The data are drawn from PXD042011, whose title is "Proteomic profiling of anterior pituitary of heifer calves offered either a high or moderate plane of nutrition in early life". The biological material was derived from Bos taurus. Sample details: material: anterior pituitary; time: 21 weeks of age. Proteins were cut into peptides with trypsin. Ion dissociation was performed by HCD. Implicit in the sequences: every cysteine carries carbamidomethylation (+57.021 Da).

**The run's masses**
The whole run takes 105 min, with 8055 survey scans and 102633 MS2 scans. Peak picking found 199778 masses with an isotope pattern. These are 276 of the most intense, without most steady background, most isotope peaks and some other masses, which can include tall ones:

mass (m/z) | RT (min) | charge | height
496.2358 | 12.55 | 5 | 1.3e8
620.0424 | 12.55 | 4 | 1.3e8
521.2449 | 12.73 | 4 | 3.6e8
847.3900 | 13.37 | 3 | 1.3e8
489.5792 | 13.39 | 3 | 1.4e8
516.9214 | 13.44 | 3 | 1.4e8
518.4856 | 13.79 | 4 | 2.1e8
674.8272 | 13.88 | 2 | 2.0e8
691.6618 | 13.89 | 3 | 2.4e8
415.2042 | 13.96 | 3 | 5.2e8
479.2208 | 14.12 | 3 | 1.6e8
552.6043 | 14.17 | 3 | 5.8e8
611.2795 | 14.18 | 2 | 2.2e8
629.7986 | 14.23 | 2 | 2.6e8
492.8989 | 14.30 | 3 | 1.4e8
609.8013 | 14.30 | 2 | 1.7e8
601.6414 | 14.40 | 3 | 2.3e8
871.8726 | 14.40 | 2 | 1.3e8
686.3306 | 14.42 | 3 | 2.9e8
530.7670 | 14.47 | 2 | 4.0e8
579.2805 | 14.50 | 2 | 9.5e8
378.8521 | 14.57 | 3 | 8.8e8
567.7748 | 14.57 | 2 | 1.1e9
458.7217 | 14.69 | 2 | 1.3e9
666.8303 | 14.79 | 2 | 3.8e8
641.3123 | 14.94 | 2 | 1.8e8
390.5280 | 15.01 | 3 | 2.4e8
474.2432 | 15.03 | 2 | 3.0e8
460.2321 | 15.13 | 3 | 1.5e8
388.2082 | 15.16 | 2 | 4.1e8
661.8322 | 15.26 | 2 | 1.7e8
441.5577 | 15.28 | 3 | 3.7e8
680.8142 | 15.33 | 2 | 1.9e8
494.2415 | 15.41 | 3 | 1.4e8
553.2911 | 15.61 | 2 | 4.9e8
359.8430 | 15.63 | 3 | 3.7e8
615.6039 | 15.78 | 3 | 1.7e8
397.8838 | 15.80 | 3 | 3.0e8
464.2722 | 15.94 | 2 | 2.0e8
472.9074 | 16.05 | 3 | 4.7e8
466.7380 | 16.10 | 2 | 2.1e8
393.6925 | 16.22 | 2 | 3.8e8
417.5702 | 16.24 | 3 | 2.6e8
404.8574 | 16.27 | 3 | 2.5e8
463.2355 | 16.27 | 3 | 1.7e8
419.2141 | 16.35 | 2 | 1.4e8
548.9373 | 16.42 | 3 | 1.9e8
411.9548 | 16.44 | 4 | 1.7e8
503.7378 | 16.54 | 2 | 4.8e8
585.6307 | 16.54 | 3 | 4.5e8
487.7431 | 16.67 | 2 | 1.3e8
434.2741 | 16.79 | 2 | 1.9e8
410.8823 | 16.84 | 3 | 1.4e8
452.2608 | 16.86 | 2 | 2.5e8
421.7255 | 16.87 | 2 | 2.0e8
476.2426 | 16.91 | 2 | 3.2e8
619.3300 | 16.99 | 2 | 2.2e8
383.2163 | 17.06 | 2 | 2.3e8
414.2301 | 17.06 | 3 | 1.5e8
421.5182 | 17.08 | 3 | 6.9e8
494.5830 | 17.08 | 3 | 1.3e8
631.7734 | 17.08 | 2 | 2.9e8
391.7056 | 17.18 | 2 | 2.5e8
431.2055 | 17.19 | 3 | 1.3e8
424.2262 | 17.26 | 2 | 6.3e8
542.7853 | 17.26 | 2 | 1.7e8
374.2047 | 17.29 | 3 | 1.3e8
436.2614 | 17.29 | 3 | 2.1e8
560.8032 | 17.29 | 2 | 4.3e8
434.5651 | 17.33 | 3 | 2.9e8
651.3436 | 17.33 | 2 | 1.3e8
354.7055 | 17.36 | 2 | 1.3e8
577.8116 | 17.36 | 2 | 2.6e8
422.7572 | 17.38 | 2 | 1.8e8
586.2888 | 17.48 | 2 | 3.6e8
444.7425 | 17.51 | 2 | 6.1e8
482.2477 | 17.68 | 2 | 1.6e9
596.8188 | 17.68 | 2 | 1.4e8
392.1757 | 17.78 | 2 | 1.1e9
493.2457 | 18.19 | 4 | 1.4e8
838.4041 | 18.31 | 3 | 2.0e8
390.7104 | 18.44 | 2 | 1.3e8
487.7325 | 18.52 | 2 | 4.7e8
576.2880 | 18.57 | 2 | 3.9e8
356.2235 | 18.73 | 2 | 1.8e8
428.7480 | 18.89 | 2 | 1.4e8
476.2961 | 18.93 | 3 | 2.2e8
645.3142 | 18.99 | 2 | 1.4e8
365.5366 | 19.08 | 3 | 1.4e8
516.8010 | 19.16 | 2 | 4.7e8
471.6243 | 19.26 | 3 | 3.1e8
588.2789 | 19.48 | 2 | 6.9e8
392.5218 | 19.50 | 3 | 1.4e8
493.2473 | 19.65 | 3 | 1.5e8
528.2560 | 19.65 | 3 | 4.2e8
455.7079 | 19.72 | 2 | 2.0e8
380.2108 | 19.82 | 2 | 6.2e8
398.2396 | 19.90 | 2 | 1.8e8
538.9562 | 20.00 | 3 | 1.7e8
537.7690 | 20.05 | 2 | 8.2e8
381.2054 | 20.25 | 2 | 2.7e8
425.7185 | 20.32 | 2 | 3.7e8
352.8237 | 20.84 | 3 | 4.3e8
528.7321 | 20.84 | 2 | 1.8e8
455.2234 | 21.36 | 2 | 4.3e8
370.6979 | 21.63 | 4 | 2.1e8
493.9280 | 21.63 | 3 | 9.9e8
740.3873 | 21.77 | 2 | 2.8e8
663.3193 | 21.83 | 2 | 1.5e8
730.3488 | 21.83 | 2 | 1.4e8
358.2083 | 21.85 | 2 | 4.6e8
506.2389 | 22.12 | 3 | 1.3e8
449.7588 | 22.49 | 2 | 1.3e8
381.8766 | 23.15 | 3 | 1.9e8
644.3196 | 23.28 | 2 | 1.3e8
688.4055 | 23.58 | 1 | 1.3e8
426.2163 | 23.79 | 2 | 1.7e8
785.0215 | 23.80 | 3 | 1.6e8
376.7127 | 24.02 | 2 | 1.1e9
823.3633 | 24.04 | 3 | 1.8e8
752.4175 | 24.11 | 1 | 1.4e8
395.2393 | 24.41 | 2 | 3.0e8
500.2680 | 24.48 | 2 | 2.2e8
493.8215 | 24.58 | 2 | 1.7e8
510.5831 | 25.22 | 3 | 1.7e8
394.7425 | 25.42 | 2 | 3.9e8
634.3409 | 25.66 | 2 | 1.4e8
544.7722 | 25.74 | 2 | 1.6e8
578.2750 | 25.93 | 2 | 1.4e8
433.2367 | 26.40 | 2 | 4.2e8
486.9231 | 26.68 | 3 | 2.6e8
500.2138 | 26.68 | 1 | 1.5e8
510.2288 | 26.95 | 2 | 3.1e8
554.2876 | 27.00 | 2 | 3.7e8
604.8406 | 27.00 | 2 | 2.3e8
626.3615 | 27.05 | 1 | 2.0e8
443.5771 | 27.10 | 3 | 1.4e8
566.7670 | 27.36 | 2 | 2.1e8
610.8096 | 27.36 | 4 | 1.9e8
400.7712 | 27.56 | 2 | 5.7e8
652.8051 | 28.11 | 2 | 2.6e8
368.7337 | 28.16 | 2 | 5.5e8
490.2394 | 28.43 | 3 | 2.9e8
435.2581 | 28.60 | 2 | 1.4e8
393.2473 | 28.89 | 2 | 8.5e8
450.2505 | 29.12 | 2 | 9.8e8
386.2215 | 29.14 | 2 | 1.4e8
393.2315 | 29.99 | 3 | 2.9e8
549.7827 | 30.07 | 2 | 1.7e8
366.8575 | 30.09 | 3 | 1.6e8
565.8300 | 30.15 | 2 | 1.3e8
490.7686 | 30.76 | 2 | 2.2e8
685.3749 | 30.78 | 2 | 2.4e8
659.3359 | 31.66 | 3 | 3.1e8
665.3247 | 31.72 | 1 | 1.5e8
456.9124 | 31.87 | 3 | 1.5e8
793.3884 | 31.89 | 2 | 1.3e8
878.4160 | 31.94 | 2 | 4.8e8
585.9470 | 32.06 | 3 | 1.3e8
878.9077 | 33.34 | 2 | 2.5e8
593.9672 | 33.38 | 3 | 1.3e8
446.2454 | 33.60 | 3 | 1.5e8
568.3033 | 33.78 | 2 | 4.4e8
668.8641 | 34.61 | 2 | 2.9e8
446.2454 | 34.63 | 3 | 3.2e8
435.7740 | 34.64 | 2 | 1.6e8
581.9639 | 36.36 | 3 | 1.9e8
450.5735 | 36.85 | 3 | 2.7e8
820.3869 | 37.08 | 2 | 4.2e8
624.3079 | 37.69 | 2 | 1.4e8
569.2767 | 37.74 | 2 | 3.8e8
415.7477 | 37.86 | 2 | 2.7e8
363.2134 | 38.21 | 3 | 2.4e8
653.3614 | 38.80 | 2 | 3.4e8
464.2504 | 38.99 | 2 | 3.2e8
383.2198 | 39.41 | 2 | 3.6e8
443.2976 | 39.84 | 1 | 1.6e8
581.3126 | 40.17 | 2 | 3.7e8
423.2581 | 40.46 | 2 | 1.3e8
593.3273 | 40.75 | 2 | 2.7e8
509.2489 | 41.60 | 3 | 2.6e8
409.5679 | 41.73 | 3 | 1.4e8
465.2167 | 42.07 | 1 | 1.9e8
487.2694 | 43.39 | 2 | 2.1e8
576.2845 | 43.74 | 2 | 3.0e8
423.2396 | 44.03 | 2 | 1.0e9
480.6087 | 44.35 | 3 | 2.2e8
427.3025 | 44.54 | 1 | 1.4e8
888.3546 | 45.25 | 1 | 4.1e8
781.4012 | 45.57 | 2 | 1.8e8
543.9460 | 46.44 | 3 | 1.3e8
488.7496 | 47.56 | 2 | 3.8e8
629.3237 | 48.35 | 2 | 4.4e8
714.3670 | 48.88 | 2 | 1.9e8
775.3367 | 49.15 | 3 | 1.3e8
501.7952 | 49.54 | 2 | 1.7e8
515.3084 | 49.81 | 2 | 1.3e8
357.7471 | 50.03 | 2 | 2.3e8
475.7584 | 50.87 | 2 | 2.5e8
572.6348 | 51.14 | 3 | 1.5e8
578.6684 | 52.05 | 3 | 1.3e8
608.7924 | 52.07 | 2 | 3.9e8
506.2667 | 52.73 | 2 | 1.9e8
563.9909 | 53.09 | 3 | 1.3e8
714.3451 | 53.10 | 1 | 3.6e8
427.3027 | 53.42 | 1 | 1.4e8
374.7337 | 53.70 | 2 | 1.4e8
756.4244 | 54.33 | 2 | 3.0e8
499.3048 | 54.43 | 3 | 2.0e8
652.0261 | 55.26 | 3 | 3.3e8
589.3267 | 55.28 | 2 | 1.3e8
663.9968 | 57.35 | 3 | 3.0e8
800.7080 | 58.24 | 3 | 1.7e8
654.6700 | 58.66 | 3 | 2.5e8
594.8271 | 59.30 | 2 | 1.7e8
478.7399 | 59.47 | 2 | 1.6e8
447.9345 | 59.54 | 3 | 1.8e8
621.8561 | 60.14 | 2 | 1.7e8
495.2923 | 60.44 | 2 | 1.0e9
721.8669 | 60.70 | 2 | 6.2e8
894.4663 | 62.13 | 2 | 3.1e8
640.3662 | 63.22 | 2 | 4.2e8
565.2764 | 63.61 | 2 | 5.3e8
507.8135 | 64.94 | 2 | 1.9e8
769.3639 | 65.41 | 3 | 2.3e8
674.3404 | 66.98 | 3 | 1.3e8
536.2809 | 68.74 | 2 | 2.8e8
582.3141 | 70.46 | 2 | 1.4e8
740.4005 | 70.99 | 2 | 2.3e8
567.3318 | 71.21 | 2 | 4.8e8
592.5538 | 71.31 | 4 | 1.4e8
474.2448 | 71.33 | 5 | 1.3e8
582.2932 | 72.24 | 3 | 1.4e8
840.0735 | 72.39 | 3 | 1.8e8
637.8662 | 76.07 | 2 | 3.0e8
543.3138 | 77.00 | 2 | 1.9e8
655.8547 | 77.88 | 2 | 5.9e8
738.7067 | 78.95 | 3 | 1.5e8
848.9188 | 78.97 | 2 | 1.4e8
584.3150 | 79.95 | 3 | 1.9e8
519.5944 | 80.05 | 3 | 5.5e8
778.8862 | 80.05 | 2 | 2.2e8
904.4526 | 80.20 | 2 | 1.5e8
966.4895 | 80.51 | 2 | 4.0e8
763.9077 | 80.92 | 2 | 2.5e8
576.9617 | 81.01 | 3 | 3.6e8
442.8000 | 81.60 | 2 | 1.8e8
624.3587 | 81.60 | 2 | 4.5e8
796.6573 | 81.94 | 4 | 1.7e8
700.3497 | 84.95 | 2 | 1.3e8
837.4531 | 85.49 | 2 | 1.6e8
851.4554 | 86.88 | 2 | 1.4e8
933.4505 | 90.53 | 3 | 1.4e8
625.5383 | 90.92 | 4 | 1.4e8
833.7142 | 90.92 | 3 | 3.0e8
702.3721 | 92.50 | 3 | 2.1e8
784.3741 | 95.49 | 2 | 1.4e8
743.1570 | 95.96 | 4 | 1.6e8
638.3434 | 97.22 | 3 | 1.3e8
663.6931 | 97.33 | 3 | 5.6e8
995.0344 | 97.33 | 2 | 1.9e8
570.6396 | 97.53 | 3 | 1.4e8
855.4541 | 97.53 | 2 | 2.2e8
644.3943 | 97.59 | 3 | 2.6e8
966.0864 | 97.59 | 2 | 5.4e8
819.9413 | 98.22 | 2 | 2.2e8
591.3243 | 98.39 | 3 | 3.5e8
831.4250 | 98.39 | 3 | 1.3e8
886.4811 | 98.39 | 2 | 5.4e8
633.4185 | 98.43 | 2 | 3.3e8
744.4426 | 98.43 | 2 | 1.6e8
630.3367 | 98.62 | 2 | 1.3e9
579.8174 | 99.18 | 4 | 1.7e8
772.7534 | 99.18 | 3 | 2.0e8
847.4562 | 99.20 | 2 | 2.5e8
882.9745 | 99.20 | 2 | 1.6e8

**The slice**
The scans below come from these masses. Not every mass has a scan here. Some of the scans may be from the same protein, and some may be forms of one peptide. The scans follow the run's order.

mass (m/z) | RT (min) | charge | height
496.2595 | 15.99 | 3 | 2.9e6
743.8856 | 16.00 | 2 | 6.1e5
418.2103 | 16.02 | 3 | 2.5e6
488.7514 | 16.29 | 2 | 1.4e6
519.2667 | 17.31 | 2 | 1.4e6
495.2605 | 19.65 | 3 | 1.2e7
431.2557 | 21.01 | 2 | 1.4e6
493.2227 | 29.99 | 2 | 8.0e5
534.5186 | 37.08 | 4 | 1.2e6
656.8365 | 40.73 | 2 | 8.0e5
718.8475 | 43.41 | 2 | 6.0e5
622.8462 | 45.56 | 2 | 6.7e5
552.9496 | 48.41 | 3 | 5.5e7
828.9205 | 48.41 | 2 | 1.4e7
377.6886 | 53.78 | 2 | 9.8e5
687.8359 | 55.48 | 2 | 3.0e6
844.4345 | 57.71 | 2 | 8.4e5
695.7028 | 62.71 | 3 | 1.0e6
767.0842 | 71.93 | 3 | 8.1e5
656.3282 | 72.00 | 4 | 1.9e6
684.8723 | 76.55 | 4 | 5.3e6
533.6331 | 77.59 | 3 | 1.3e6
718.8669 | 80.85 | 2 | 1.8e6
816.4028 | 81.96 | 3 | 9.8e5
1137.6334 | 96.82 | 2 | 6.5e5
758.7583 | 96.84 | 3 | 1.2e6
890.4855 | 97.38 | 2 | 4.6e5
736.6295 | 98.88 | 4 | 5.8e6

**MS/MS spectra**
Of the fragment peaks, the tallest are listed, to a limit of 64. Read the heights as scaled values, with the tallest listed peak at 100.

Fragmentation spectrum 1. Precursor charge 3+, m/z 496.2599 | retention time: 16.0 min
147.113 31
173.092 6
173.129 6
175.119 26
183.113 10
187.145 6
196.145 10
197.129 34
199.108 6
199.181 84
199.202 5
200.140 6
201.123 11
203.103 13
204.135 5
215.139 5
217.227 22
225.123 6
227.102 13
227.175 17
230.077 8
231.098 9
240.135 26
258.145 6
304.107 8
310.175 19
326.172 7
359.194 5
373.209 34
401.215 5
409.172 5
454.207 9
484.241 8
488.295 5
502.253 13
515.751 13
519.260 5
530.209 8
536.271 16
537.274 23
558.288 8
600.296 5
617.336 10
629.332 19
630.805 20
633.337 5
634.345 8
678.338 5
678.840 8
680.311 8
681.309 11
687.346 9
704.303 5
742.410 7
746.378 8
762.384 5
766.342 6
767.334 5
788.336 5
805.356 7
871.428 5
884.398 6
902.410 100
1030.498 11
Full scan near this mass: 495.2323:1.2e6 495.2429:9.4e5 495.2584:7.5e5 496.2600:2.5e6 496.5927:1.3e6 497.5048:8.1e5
Interpretation: ILTEKPTSDEPEK
Est. probability: 0.99
From: non-specific serine/threonine protein kinase (SLK, G3X696)
Peak annotations:
147.113: y(1)
187.145: int(LT-CO)
197.129: int(LT-H2O)
199.108: int(PT)
199.181: a(2)
203.103: int(TE-CO)
215.139: int(LT)
227.102: int(EP)
227.175: b(2)
231.098: int(TE)
258.145: y(2)-H2O
359.194: int(TEK)
373.209: y(3)
484.241: y(4)-H2O
502.253: y(4)
515.751: y(9) 2+
530.209: int(PTSDE)
630.805: y(11) 2+
678.338: y(12)-H2O 2+
678.840: y(12)-NH3 2+
687.346: y(12) 2+
704.303: y(6)
788.336: y(7)-NH3
805.356: y(7)
884.398: y(8)-H2O
902.410: y(8)
1030.498: y(9)

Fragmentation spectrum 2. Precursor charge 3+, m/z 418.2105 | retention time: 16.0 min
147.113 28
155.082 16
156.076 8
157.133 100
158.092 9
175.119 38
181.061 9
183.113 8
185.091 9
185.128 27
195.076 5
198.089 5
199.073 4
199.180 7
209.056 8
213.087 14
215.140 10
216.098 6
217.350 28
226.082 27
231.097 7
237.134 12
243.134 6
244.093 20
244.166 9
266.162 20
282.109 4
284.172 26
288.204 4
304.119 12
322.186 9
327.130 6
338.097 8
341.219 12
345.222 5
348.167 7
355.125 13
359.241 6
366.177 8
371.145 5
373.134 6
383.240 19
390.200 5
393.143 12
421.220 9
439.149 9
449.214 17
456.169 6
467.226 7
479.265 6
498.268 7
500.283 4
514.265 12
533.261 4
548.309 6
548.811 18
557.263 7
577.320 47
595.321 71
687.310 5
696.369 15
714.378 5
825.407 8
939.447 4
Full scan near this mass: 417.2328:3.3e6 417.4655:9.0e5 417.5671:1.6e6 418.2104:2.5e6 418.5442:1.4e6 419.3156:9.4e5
Interpretation: ALENETPDVHK
Est. probability: 0.99
From: non-specific serine/threonine protein kinase (SLK, G3X696)
Peak annotations:
147.113: y(1)
157.133: a(2)
185.091: int(PD-CO)
185.128: b(2)
213.087: int(PD)
215.140: int(LE-CO)
216.098: int(EN-CO)
226.082: int(EN-H2O)
231.097: int(ET)
237.134: int(VH)
243.134: int(LE)
244.093: int(EN)
266.162: y(2)-H2O
284.172: y(2)
355.125: int(ENE-H2O)
373.134: int(ENE)
383.240: y(3)
449.214: int(PDVH)
498.268: y(4)
557.263: b(5)
595.321: y(5)
696.369: y(6)
825.407: y(7)
939.447: y(8)

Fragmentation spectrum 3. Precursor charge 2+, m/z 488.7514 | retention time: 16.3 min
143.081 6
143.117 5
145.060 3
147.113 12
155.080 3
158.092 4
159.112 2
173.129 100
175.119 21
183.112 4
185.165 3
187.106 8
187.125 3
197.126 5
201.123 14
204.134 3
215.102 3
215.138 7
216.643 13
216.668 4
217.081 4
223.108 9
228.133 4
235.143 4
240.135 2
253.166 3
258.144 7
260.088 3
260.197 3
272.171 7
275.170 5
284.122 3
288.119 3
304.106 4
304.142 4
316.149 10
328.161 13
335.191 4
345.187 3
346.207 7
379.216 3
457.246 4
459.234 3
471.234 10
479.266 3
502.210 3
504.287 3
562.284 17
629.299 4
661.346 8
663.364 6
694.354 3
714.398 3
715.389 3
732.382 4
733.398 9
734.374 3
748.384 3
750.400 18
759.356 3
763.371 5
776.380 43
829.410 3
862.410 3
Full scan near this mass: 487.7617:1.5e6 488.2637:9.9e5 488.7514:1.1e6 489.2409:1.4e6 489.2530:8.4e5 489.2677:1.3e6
Interpretation: SIDVSEAQK
Est. probability: 0.99
From: Xanthine dehydrogenase/oxidase (XDH, P80457)
Peak annotations:
147.113: y(1)
159.112: int(VS-CO)
173.129: a(2)
183.112: b(2)-H2O
187.106: int(VS)
201.123: b(2)
215.102: int(DV)
217.081: int(SE)
258.144: y(2)-NH3
275.170: y(2)
288.119: int(SEA)
316.149: b(3)
346.207: y(3)
457.246: y(4)-H2O
562.284: y(5)
661.346: y(6)
759.356: y(7)-NH3
776.380: y(7)
Probable second peptide in the scan: AGVSTNISTK (2+), giving b(3) 228.133, y(3) 335.191, y(6) 663.364, y(7) 750.400

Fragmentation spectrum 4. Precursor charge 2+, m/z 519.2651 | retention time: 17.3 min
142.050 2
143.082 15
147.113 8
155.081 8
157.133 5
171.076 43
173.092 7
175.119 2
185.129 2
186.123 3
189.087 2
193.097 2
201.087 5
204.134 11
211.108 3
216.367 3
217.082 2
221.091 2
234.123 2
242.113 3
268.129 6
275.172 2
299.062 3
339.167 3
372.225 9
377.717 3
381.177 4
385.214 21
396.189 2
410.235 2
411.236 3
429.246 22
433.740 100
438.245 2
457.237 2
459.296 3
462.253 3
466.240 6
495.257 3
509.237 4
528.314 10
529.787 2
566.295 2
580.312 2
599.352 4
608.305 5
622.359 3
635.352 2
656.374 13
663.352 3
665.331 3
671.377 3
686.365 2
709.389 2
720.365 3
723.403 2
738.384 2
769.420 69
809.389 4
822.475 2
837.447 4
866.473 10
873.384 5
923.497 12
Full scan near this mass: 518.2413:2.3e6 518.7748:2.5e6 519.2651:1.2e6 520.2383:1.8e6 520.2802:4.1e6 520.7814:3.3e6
Interpretation: AENTYAQIK
Est. probability: 0.90
From: Microtubule actin crosslinking factor 1 (MACF1, A0AAA9T0L5)
Peak annotations:
147.113: y(1)
173.092: a(2)
201.087: b(2)
459.296: y(4)
622.359: y(5)
723.403: y(6)
837.447: y(7)

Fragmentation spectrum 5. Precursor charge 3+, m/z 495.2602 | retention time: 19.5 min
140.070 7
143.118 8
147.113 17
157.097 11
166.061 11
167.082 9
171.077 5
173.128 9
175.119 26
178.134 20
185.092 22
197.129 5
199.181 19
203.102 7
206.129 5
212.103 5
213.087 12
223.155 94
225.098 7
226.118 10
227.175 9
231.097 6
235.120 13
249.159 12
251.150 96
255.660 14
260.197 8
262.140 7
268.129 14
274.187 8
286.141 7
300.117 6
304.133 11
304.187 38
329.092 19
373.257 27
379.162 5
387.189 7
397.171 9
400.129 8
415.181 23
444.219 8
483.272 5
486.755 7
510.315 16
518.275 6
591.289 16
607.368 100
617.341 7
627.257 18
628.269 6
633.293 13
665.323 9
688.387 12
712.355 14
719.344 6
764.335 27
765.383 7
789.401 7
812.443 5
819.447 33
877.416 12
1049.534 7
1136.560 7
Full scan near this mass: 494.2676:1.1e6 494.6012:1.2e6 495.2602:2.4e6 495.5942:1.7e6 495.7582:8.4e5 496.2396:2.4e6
Interpretation: HLPSTEPDPHVVR
Est. probability: 0.99
From: Heterogeneous nuclear ribonucleoprotein U like 1 (HNRNPUL1, F6Q807)
Peak annotations:
157.097: int(PS-CO)
167.082: int(PS-H2O)
175.119: y(1)
185.092: int(PS)
203.102: int(TE-CO)
213.087: int(PD)
223.155: a(2)
231.097: int(TE)
235.120: int(PH)
251.150: b(2)
255.660: y(4) 2+
268.129: int(PST-H2O)
274.187: y(2)
286.141: int(PST)
304.187: y(5) 2+
373.257: y(3)
415.181: int(PSTE)
510.315: y(4)
518.275: b(5)-H2O
607.368: y(5)
665.323: b(6)
819.447: y(7)
1049.534: y(9)
1136.560: y(10)

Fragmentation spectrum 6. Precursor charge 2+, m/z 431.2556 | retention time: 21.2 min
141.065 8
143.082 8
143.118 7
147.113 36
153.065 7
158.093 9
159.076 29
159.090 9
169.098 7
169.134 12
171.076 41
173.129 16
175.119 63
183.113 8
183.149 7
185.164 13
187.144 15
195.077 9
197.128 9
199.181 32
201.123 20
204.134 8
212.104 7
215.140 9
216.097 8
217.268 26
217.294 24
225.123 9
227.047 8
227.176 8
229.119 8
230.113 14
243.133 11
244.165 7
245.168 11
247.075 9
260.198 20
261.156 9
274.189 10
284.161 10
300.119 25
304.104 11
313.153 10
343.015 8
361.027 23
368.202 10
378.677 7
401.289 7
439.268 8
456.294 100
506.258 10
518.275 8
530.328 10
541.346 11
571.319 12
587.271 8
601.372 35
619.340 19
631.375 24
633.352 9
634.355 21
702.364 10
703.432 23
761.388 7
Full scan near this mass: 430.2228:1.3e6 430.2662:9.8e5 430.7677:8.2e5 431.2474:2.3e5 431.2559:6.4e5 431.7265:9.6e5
Interpretation: unknown

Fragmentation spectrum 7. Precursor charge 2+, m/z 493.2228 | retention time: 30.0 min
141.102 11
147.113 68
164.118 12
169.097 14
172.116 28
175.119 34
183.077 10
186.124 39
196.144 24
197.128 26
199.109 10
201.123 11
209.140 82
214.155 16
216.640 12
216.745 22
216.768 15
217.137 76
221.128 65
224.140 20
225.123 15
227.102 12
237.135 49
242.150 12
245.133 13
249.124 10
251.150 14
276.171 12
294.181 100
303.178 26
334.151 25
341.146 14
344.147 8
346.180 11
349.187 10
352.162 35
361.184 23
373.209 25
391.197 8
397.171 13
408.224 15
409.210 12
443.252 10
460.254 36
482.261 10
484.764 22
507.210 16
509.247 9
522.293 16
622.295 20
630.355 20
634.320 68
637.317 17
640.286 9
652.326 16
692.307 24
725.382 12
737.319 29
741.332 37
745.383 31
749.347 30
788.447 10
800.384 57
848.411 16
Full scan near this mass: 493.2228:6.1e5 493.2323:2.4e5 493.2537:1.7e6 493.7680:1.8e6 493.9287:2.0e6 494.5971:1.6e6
Interpretation: TFDGFDQR
Est. probability: 0.90
From: Hyaluronan binding protein 4 (HABP4, F6RT22)
Peak annotations:
175.119: y(1)
221.128: a(2)
249.124: b(2)
303.178: y(2)
622.295: y(5)
737.319: y(6)

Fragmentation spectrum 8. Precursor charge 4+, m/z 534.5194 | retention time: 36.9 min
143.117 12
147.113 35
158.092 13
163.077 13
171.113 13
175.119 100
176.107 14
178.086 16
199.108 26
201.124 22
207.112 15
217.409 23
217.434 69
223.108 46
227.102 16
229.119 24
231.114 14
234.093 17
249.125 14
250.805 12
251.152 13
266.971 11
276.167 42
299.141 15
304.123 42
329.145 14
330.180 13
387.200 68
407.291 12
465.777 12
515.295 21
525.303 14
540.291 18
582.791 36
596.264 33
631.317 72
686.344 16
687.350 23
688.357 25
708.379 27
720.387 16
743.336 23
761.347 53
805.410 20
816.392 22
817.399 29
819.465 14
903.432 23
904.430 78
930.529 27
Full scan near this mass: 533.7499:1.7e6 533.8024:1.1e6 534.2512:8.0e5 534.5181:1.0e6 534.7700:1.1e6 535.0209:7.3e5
Interpretation: QEAPTSFLPPEASQHKPDR
Est. probability: 0.90
From: Heterogeneous nuclear ribonucleoprotein U like 1 (HNRNPUL1, F6Q807)
Peak annotations:
158.092: y(1)-NH3
175.119: y(1)
329.145: b(3)
387.200: y(3)
515.295: y(4)
582.791: y(10) 2+
596.264: b(6)-H2O
631.317: y(11) 2+
743.336: b(7)-H2O
761.347: b(7)

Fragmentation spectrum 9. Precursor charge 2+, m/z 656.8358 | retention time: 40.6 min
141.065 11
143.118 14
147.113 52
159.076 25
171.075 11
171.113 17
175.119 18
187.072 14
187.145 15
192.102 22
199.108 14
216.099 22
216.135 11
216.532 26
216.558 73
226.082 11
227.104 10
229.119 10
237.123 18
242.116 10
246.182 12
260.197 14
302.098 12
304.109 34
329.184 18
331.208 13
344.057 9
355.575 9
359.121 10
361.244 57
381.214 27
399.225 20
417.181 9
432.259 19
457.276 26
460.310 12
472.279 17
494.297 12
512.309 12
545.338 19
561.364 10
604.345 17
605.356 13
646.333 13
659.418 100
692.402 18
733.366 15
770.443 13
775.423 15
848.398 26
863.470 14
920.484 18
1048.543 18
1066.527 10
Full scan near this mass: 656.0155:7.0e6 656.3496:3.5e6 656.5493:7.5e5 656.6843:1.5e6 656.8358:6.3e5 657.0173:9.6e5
Interpretation: YTQNNFITGVR
Est. probability: 0.90
From: Proton-coupled zinc antiporter SLC30A9, mitochondrial (SLC30A9, F1MDV2)
Peak annotations:
175.119: y(1)
237.123: a(2)
331.208: y(3)
432.259: y(4)
545.338: y(5)
692.402: y(6)
920.484: y(8)
1048.543: y(9)

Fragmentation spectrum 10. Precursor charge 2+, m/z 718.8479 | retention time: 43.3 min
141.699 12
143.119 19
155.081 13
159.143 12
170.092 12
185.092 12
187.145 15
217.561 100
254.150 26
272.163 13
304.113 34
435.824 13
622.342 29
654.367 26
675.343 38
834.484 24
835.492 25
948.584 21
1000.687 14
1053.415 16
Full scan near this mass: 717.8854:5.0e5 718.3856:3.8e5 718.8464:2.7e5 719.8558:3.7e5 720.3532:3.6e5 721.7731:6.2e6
Interpretation: AVTIMMDPSSTQR
Est. probability: 0.60
From: Exportin-5 (XPO5, A0A3Q1ME79), if the peptide is right
Peak annotations:
143.119: a(2)
254.150: b(3)-H2O
272.163: b(3)
675.343: y(6)

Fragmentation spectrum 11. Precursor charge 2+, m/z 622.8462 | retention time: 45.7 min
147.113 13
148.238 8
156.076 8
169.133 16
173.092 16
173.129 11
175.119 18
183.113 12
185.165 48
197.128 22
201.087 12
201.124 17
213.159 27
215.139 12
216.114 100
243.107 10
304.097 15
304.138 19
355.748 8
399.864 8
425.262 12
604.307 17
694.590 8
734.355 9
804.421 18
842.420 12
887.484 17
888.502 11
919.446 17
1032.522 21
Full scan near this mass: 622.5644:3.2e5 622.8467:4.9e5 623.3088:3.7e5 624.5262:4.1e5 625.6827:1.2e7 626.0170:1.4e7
Interpretation: LVLDTVNEVSR
Est. probability: 0.95
From: Microtubule actin crosslinking factor 1 (MACF1, A0AAA9T0L5)
Peak annotations:
175.119: y(1)
185.165: a(2)
213.159: b(2)
604.307: y(5)
804.421: y(7)
919.446: y(8)
1032.522: y(9)

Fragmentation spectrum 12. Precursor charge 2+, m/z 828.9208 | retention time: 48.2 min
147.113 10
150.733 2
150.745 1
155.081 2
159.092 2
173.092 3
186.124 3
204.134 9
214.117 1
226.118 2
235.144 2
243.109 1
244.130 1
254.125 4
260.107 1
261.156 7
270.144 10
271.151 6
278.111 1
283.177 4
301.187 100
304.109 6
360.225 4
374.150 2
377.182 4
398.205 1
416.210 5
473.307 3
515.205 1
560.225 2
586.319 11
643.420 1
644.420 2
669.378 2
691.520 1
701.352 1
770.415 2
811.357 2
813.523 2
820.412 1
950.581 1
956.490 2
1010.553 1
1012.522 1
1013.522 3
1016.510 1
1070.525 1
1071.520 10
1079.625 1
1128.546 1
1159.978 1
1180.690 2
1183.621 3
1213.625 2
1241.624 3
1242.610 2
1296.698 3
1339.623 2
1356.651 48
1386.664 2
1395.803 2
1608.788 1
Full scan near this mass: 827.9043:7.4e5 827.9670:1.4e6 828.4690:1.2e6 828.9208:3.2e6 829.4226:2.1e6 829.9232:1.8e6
Interpretation: NRPTSITWDGLDPGK
Est. probability: 0.99
From: Phosphatidylethanolamine-binding protein 1 (PEBP1, P13696)
Peak annotations:
147.113: y(1)
155.081: int(PG)
159.092: imm W
186.124: y(2)-H2O
204.134: y(2)
254.125: b(2)-NH3
271.151: b(2)
283.177: y(3)-H2O
301.187: y(3)
398.205: y(4)-H2O
416.210: y(4)
586.319: y(6)
701.352: y(7)
770.415: b(7)
820.412: prec-NH3 2+
956.490: b(8)
1071.520: b(9)
1128.546: b(10)
1213.625: a(11)
1241.624: b(11)
1339.623: b(12)-NH3
1356.651: b(12)

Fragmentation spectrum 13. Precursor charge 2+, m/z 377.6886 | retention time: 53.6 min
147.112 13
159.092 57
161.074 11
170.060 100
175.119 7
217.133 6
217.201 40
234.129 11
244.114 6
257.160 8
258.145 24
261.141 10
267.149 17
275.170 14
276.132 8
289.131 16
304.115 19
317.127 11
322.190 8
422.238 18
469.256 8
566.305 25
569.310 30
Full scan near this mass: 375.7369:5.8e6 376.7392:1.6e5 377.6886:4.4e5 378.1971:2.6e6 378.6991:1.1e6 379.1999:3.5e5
Interpretation: unassigned

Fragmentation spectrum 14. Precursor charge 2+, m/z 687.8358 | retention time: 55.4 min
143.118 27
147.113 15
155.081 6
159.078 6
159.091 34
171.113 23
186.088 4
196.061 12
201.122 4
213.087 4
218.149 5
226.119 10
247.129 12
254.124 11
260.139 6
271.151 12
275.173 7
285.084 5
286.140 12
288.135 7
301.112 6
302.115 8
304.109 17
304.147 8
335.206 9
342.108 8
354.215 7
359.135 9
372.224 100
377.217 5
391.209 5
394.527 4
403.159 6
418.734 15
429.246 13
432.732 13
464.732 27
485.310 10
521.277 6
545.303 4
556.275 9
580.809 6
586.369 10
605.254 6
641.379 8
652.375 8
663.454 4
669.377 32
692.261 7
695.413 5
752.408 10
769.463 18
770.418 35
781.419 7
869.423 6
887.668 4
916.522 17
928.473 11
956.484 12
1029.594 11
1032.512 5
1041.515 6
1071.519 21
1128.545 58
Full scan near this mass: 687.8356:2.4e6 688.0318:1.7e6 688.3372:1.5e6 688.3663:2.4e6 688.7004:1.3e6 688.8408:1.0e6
Against scan 12, this peptide measures about 282.17 Da lighter. Recurring here: scan 12's b(2), b(7), b(8), b(9) and b(10). Moved by the same mass: scan 12's y(6) to 304.147 (y(3) here).
Interpretation: NRPTSITWDGLD
Est. probability: 0.99
From: Phosphatidylethanolamine-binding protein 1 (PEBP1, P13696)
Peak annotations:
159.091: imm W
247.129: y(2)
254.124: b(2)-NH3
271.151: b(2)
286.140: y(3)-H2O
304.147: y(3)
359.135: int(WDG)
403.159: int(TWD)
556.275: b(5)
605.254: y(5)
669.377: b(6)
752.408: b(7)-H2O
770.418: b(7)
956.484: b(8)
1071.519: b(9)
1128.545: b(10)

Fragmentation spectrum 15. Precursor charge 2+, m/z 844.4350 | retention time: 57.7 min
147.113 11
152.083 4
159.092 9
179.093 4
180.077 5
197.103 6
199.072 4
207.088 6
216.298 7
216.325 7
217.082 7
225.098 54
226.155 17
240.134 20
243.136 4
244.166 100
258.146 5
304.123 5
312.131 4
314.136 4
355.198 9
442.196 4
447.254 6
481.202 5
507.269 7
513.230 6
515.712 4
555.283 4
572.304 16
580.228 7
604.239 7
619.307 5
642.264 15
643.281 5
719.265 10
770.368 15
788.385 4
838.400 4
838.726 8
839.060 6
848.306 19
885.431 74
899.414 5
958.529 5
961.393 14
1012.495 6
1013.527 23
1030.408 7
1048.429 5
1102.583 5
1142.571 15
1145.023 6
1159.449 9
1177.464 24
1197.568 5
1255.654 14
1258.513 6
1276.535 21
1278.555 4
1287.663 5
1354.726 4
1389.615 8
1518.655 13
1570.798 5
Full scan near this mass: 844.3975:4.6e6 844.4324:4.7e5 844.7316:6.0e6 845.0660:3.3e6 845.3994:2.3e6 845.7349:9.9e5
Interpretation: ITWGQSQLQELQEK
Est. probability: 0.60
From: Vacuolar ATPase assembly protein VMA22 (VMA22, Q3SZB5), if the peptide is right
Peak annotations:
147.113: y(1)
159.092: imm W
258.146: y(2)-H2O
1102.583: y(9)
1287.663: y(11)

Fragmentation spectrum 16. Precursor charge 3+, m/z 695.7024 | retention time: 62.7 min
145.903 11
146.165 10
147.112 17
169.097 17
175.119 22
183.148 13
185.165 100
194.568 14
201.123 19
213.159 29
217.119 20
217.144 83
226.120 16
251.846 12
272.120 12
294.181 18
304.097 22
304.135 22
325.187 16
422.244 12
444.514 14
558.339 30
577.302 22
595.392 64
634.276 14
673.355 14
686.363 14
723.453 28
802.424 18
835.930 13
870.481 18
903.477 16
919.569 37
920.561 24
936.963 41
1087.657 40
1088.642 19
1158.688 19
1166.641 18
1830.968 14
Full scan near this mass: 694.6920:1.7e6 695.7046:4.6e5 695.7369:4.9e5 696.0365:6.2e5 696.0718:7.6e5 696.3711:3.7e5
Interpretation: LVSDTVGQRVDEIDAAIQR
Est. probability: 0.80
From: Microtubule actin crosslinking factor 1 (MACF1, A0AAA9T0L5), if the peptide is right
Peak annotations:
175.119: y(1)
185.165: a(2)
213.159: b(2)
558.339: y(5)
577.302: b(11)-NH3 2+
673.355: y(6)
835.930: y(15) 2+
936.963: y(17) 2+

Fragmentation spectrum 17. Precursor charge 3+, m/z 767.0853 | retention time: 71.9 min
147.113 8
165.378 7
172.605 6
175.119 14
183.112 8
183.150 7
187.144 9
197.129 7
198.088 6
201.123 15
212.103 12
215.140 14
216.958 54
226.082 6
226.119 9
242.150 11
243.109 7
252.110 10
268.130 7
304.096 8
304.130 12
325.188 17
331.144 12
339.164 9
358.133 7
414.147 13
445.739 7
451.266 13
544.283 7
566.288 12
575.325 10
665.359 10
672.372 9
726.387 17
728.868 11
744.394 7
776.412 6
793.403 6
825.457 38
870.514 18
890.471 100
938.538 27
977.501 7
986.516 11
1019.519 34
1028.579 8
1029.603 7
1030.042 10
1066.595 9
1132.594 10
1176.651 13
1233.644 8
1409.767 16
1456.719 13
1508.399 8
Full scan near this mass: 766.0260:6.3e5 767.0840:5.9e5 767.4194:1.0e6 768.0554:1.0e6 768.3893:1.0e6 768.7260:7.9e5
Interpretation: LRAQQEVLQTLEPQVDYLR
Est. probability: 0.99
From: Microtubule actin crosslinking factor 1 (MACF1, A0AAA9T0L5)
Peak annotations:
175.119: y(1)
187.144: int(TL-CO)
197.129: int(TL-H2O)
215.140: int(TL)
226.119: int(PQ)
242.150: int(LQ)
325.188: int(PQV)
445.739: y(7) 2+
451.266: y(3)
566.288: y(4)
575.325: b(10)-H2O 2+
665.359: y(5)
726.387: b(6)
825.457: b(7)
890.471: y(7)
938.538: b(8)
1019.519: y(8)
1066.595: b(9)
1132.594: y(9)
1233.644: y(10)
1409.767: b(12)

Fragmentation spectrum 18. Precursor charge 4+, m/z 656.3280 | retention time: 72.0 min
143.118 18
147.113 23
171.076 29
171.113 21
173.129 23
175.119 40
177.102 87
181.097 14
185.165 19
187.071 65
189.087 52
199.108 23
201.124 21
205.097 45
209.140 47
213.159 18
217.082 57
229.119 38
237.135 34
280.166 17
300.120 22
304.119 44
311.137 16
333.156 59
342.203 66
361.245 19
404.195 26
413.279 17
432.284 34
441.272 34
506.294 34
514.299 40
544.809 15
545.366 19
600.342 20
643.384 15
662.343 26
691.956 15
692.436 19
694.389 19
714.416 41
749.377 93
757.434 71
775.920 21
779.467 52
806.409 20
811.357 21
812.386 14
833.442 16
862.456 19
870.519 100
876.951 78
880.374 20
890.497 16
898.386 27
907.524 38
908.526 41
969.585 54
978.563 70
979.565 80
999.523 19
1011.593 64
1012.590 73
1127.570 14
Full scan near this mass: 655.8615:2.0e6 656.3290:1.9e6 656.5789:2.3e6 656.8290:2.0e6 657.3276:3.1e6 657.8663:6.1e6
Interpretation: HVQETTDSILSHFQHLSSSLAER
Est. probability: 0.90
From: Microtubule actin crosslinking factor 1 (MACF1, A0AAA9T0L5)
Peak annotations:
175.119: y(1)
209.140: a(2)
237.135: b(2)
662.343: y(6)
749.377: y(7)
806.409: y(14) 2+
811.357: b(7)
812.386: b(14) 2+
862.456: y(8)
880.374: b(8)-H2O
898.386: b(8)
999.523: y(9)
1127.570: y(10)
Probable second peptide in the scan: GFQAQSFIATLK (2+), giving y(1) 147.113, b(2) 205.097, b(3) 333.156, y(3) 361.245, y(5) 545.366, y(6) 692.436, y(7) 779.467, y(8) 907.524, y(9) 978.563

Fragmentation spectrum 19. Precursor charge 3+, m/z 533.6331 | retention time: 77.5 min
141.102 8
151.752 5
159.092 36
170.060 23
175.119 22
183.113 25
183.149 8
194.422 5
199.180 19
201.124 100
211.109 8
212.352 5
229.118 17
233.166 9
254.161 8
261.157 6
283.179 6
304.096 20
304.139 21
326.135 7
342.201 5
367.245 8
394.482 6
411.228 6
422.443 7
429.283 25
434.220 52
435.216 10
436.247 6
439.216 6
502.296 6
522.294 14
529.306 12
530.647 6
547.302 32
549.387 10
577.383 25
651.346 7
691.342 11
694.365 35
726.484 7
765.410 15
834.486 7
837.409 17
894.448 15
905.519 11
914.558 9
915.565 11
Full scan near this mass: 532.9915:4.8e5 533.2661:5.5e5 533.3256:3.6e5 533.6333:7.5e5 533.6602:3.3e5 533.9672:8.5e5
Interpretation: PRLPIQEAFLGAMR
Est. probability: 0.99
From: Plasma serine protease inhibitor (SERPINA5, Q9N2I2)
Peak annotations:
175.119: y(1)
254.161: b(2)
367.245: b(3)
434.220: y(4)
439.216: y(8)-NH3 2+
547.302: y(5)
549.387: a(5)
577.383: b(5)
694.365: y(6)
765.410: y(7)
834.486: b(7)
894.448: y(8)
905.519: b(8)

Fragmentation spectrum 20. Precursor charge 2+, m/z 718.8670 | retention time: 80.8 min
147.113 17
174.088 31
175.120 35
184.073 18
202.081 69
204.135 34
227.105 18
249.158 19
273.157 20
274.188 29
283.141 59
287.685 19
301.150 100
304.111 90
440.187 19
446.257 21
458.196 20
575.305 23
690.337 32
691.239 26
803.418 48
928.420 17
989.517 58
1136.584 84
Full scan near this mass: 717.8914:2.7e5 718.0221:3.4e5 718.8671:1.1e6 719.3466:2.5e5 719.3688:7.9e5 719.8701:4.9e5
Interpretation: NSVFSVLDEEIGK
Est. probability: 0.99
From: Microtubule actin crosslinking factor 1 (MACF1, A0AAA9T0L5)
Peak annotations:
147.113: y(1)
174.088: a(2)
184.073: b(2)-H2O
202.081: b(2)
204.135: y(2)
273.157: a(3)
283.141: b(3)-H2O
301.150: b(3)
446.257: y(4)
575.305: y(5)
690.337: y(6)
803.418: y(7)
989.517: y(9)
1136.584: y(10)

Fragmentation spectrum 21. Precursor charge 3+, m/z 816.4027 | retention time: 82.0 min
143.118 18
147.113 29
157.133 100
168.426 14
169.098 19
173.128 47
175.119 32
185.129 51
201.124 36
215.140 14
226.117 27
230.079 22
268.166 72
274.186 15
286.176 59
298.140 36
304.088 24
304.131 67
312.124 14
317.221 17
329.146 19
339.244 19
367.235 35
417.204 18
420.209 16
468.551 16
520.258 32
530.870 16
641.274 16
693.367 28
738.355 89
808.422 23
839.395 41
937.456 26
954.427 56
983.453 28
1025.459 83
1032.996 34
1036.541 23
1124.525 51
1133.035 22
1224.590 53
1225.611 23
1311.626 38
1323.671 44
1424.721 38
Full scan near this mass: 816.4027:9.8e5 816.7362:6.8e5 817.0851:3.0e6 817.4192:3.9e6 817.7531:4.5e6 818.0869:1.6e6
Interpretation: DTVTCVGHIIGAVVADTPEHAER
Est. probability: 0.90
From: Xanthine dehydrogenase/oxidase (XDH, P80457)
Peak annotations:
175.119: y(1)
298.140: b(3)-H2O
417.204: b(4)
420.209: y(7) 2+
738.355: y(6)
839.395: y(7)
954.427: y(8)
983.453: b(9)
1025.459: y(9)
1124.525: y(10)
1224.590: b(12)
1323.671: b(13)

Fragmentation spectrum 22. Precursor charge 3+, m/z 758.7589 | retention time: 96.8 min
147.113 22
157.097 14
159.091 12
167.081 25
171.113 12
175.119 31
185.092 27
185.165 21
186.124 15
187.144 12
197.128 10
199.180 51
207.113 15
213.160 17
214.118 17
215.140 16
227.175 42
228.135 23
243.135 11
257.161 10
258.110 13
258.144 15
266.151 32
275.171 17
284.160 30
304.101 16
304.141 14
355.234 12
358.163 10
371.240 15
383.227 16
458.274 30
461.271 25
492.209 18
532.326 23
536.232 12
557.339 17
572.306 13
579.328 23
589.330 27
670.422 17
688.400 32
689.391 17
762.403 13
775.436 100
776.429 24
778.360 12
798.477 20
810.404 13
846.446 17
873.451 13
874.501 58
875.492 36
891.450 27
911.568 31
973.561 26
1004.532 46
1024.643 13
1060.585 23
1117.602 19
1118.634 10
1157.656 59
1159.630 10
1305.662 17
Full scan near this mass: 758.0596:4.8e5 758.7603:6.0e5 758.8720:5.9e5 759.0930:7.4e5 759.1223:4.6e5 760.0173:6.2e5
Interpretation: LLLGYSDIEIPSVVSVQSVQK
Est. probability: 0.99
From: Zinc finger and BTB domain-containing protein 20 (ZBTB20, F1MDT4)
Peak annotations:
147.113: y(1)
157.097: int(PS-CO)
167.081: int(PS-H2O)
171.113: int(LG)
185.092: int(PS)
199.180: a(2)
215.140: int(IE-CO)
227.175: b(2)
228.135: int(VQ)
243.135: int(IE)
257.161: y(2)-H2O
258.144: y(2)-NH3
266.151: int(PSV-H2O)
275.171: y(2)
284.160: int(PSV)
358.163: int(DIE)
383.227: int(PSVV)
461.271: y(4)
572.306: y(5)-NH3
579.328: y(11) 2+
589.330: y(5)
688.400: y(6)
762.403: b(7)
775.436: y(7)
874.501: y(8)
875.492: b(8)
973.561: y(9)
1004.532: b(9)
1060.585: y(10)
1117.602: b(10)
1157.656: y(11)

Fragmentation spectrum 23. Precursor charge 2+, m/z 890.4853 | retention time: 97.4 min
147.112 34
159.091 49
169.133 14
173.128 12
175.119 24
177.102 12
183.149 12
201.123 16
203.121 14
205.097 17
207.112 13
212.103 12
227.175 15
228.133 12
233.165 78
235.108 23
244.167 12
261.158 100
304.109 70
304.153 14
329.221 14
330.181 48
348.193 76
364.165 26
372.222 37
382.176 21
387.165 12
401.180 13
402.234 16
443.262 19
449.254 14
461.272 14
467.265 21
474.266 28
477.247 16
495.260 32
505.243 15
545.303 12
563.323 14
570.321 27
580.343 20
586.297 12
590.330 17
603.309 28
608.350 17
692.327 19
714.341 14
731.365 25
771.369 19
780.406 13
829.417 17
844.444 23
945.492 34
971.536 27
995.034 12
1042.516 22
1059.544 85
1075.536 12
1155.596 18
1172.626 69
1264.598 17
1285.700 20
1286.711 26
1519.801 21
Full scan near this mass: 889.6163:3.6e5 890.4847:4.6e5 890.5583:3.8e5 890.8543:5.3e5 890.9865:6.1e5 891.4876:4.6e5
Interpretation: IFSFLLNTLQENVNK
Est. probability: 0.99
From: Exportin-5 (XPO5, A0A3Q1ME79)
Peak annotations:
147.112: y(1)
207.112: int(FS-CO)
227.175: int(LL)
228.133: int(LN)
233.165: a(2)
235.108: int(FS)
261.158: b(2)
330.181: b(3)-H2O
348.193: b(3)
364.165: int(FSF-H2O)
382.176: int(FSF)
461.272: int(SFLL)
467.265: a(4)
474.266: y(4)
477.247: b(4)-H2O
495.260: b(4)
580.343: a(5)
590.330: b(5)-H2O
603.309: y(5)
608.350: b(5)
714.341: y(6)-NH3
731.365: y(6)
844.444: y(7)
945.492: y(8)
1042.516: y(9)-NH3
1059.544: y(9)
1155.596: y(10)-NH3
1172.626: y(10)
1285.700: y(11)
1286.711: y(11) 13C
1519.801: b(13)

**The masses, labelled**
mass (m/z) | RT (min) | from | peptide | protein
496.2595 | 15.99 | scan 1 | ILTEKPTSDEPEK | SLK
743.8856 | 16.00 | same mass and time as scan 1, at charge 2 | ILTEKPTSDEPEK | SLK
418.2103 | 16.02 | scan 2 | ALENETPDVHK | SLK
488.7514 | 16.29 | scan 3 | SIDVSEAQK | XDH
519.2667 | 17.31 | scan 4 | AENTYAQIK | MACF1
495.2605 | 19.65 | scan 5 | HLPSTEPDPHVVR | HNRNPUL1
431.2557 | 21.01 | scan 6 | no label | -
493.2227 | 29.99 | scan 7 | TFDGFDQR | HABP4
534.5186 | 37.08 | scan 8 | QEAPTSFLPPEASQHKPDR | HNRNPUL1
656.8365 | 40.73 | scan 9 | YTQNNFITGVR | SLC30A9
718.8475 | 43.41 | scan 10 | AVTIMMDPSSTQR (uncertain) | XPO5, if the peptide is right
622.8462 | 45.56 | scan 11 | LVLDTVNEVSR | MACF1
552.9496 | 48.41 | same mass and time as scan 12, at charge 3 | NRPTSITWDGLDPGK | PEBP1
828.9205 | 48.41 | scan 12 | NRPTSITWDGLDPGK | PEBP1
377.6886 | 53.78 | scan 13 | no label | -
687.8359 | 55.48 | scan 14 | NRPTSITWDGLD | PEBP1
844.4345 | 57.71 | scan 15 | ITWGQSQLQELQEK (uncertain) | VMA22, if the peptide is right
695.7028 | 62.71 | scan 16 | LVSDTVGQRVDEIDAAIQR (uncertain) | MACF1, if the peptide is right
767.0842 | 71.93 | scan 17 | LRAQQEVLQTLEPQVDYLR | MACF1
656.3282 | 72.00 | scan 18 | HVQETTDSILSHFQHLSSSLAER | MACF1
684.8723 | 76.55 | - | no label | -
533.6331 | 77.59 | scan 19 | PRLPIQEAFLGAMR | SERPINA5
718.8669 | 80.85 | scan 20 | NSVFSVLDEEIGK | MACF1
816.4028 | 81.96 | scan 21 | DTVTCVGHIIGAVVADTPEHAER | XDH
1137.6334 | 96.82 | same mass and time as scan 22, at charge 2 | LLLGYSDIEIPSVVSVQSVQK | ZBTB20
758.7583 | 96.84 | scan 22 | LLLGYSDIEIPSVVSVQSVQK | ZBTB20
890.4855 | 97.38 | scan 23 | IFSFLLNTLQENVNK | XPO5
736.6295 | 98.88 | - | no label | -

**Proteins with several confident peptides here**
- Scans 1 and 2: 2 peptides of non-specific serine/threonine protein kinase (SLK, G3X696). These scans cover residues 380-392 and 668-678 of its 1240 residues.
- Scans 3 and 21: 2 peptides of Xanthine dehydrogenase/oxidase (XDH, P80457). These scans cover residues 619-627 and 658-680 of its 1332 residues.
- Scans 4, 11, 17, 18 and 20: 5 peptides of Microtubule actin crosslinking factor 1 (MACF1, A0AAA9T0L5). These scans cover residues 1243-1255, 4078-4100, 5054-5072, 5723-5733 and 5971-5979 of its 7557 residues. Scan 16 may belong here too.
- Scans 5 and 8: 2 peptides of Heterogeneous nuclear ribonucleoprotein U like 1 (HNRNPUL1, F6Q807). These scans cover residues 148-166 and 272-284 of its 869 residues.
- Scans 12 and 14: 2 peptides of Phosphatidylethanolamine-binding protein 1 (PEBP1, P13696). These scans cover residues 48-62 of its 187 residues.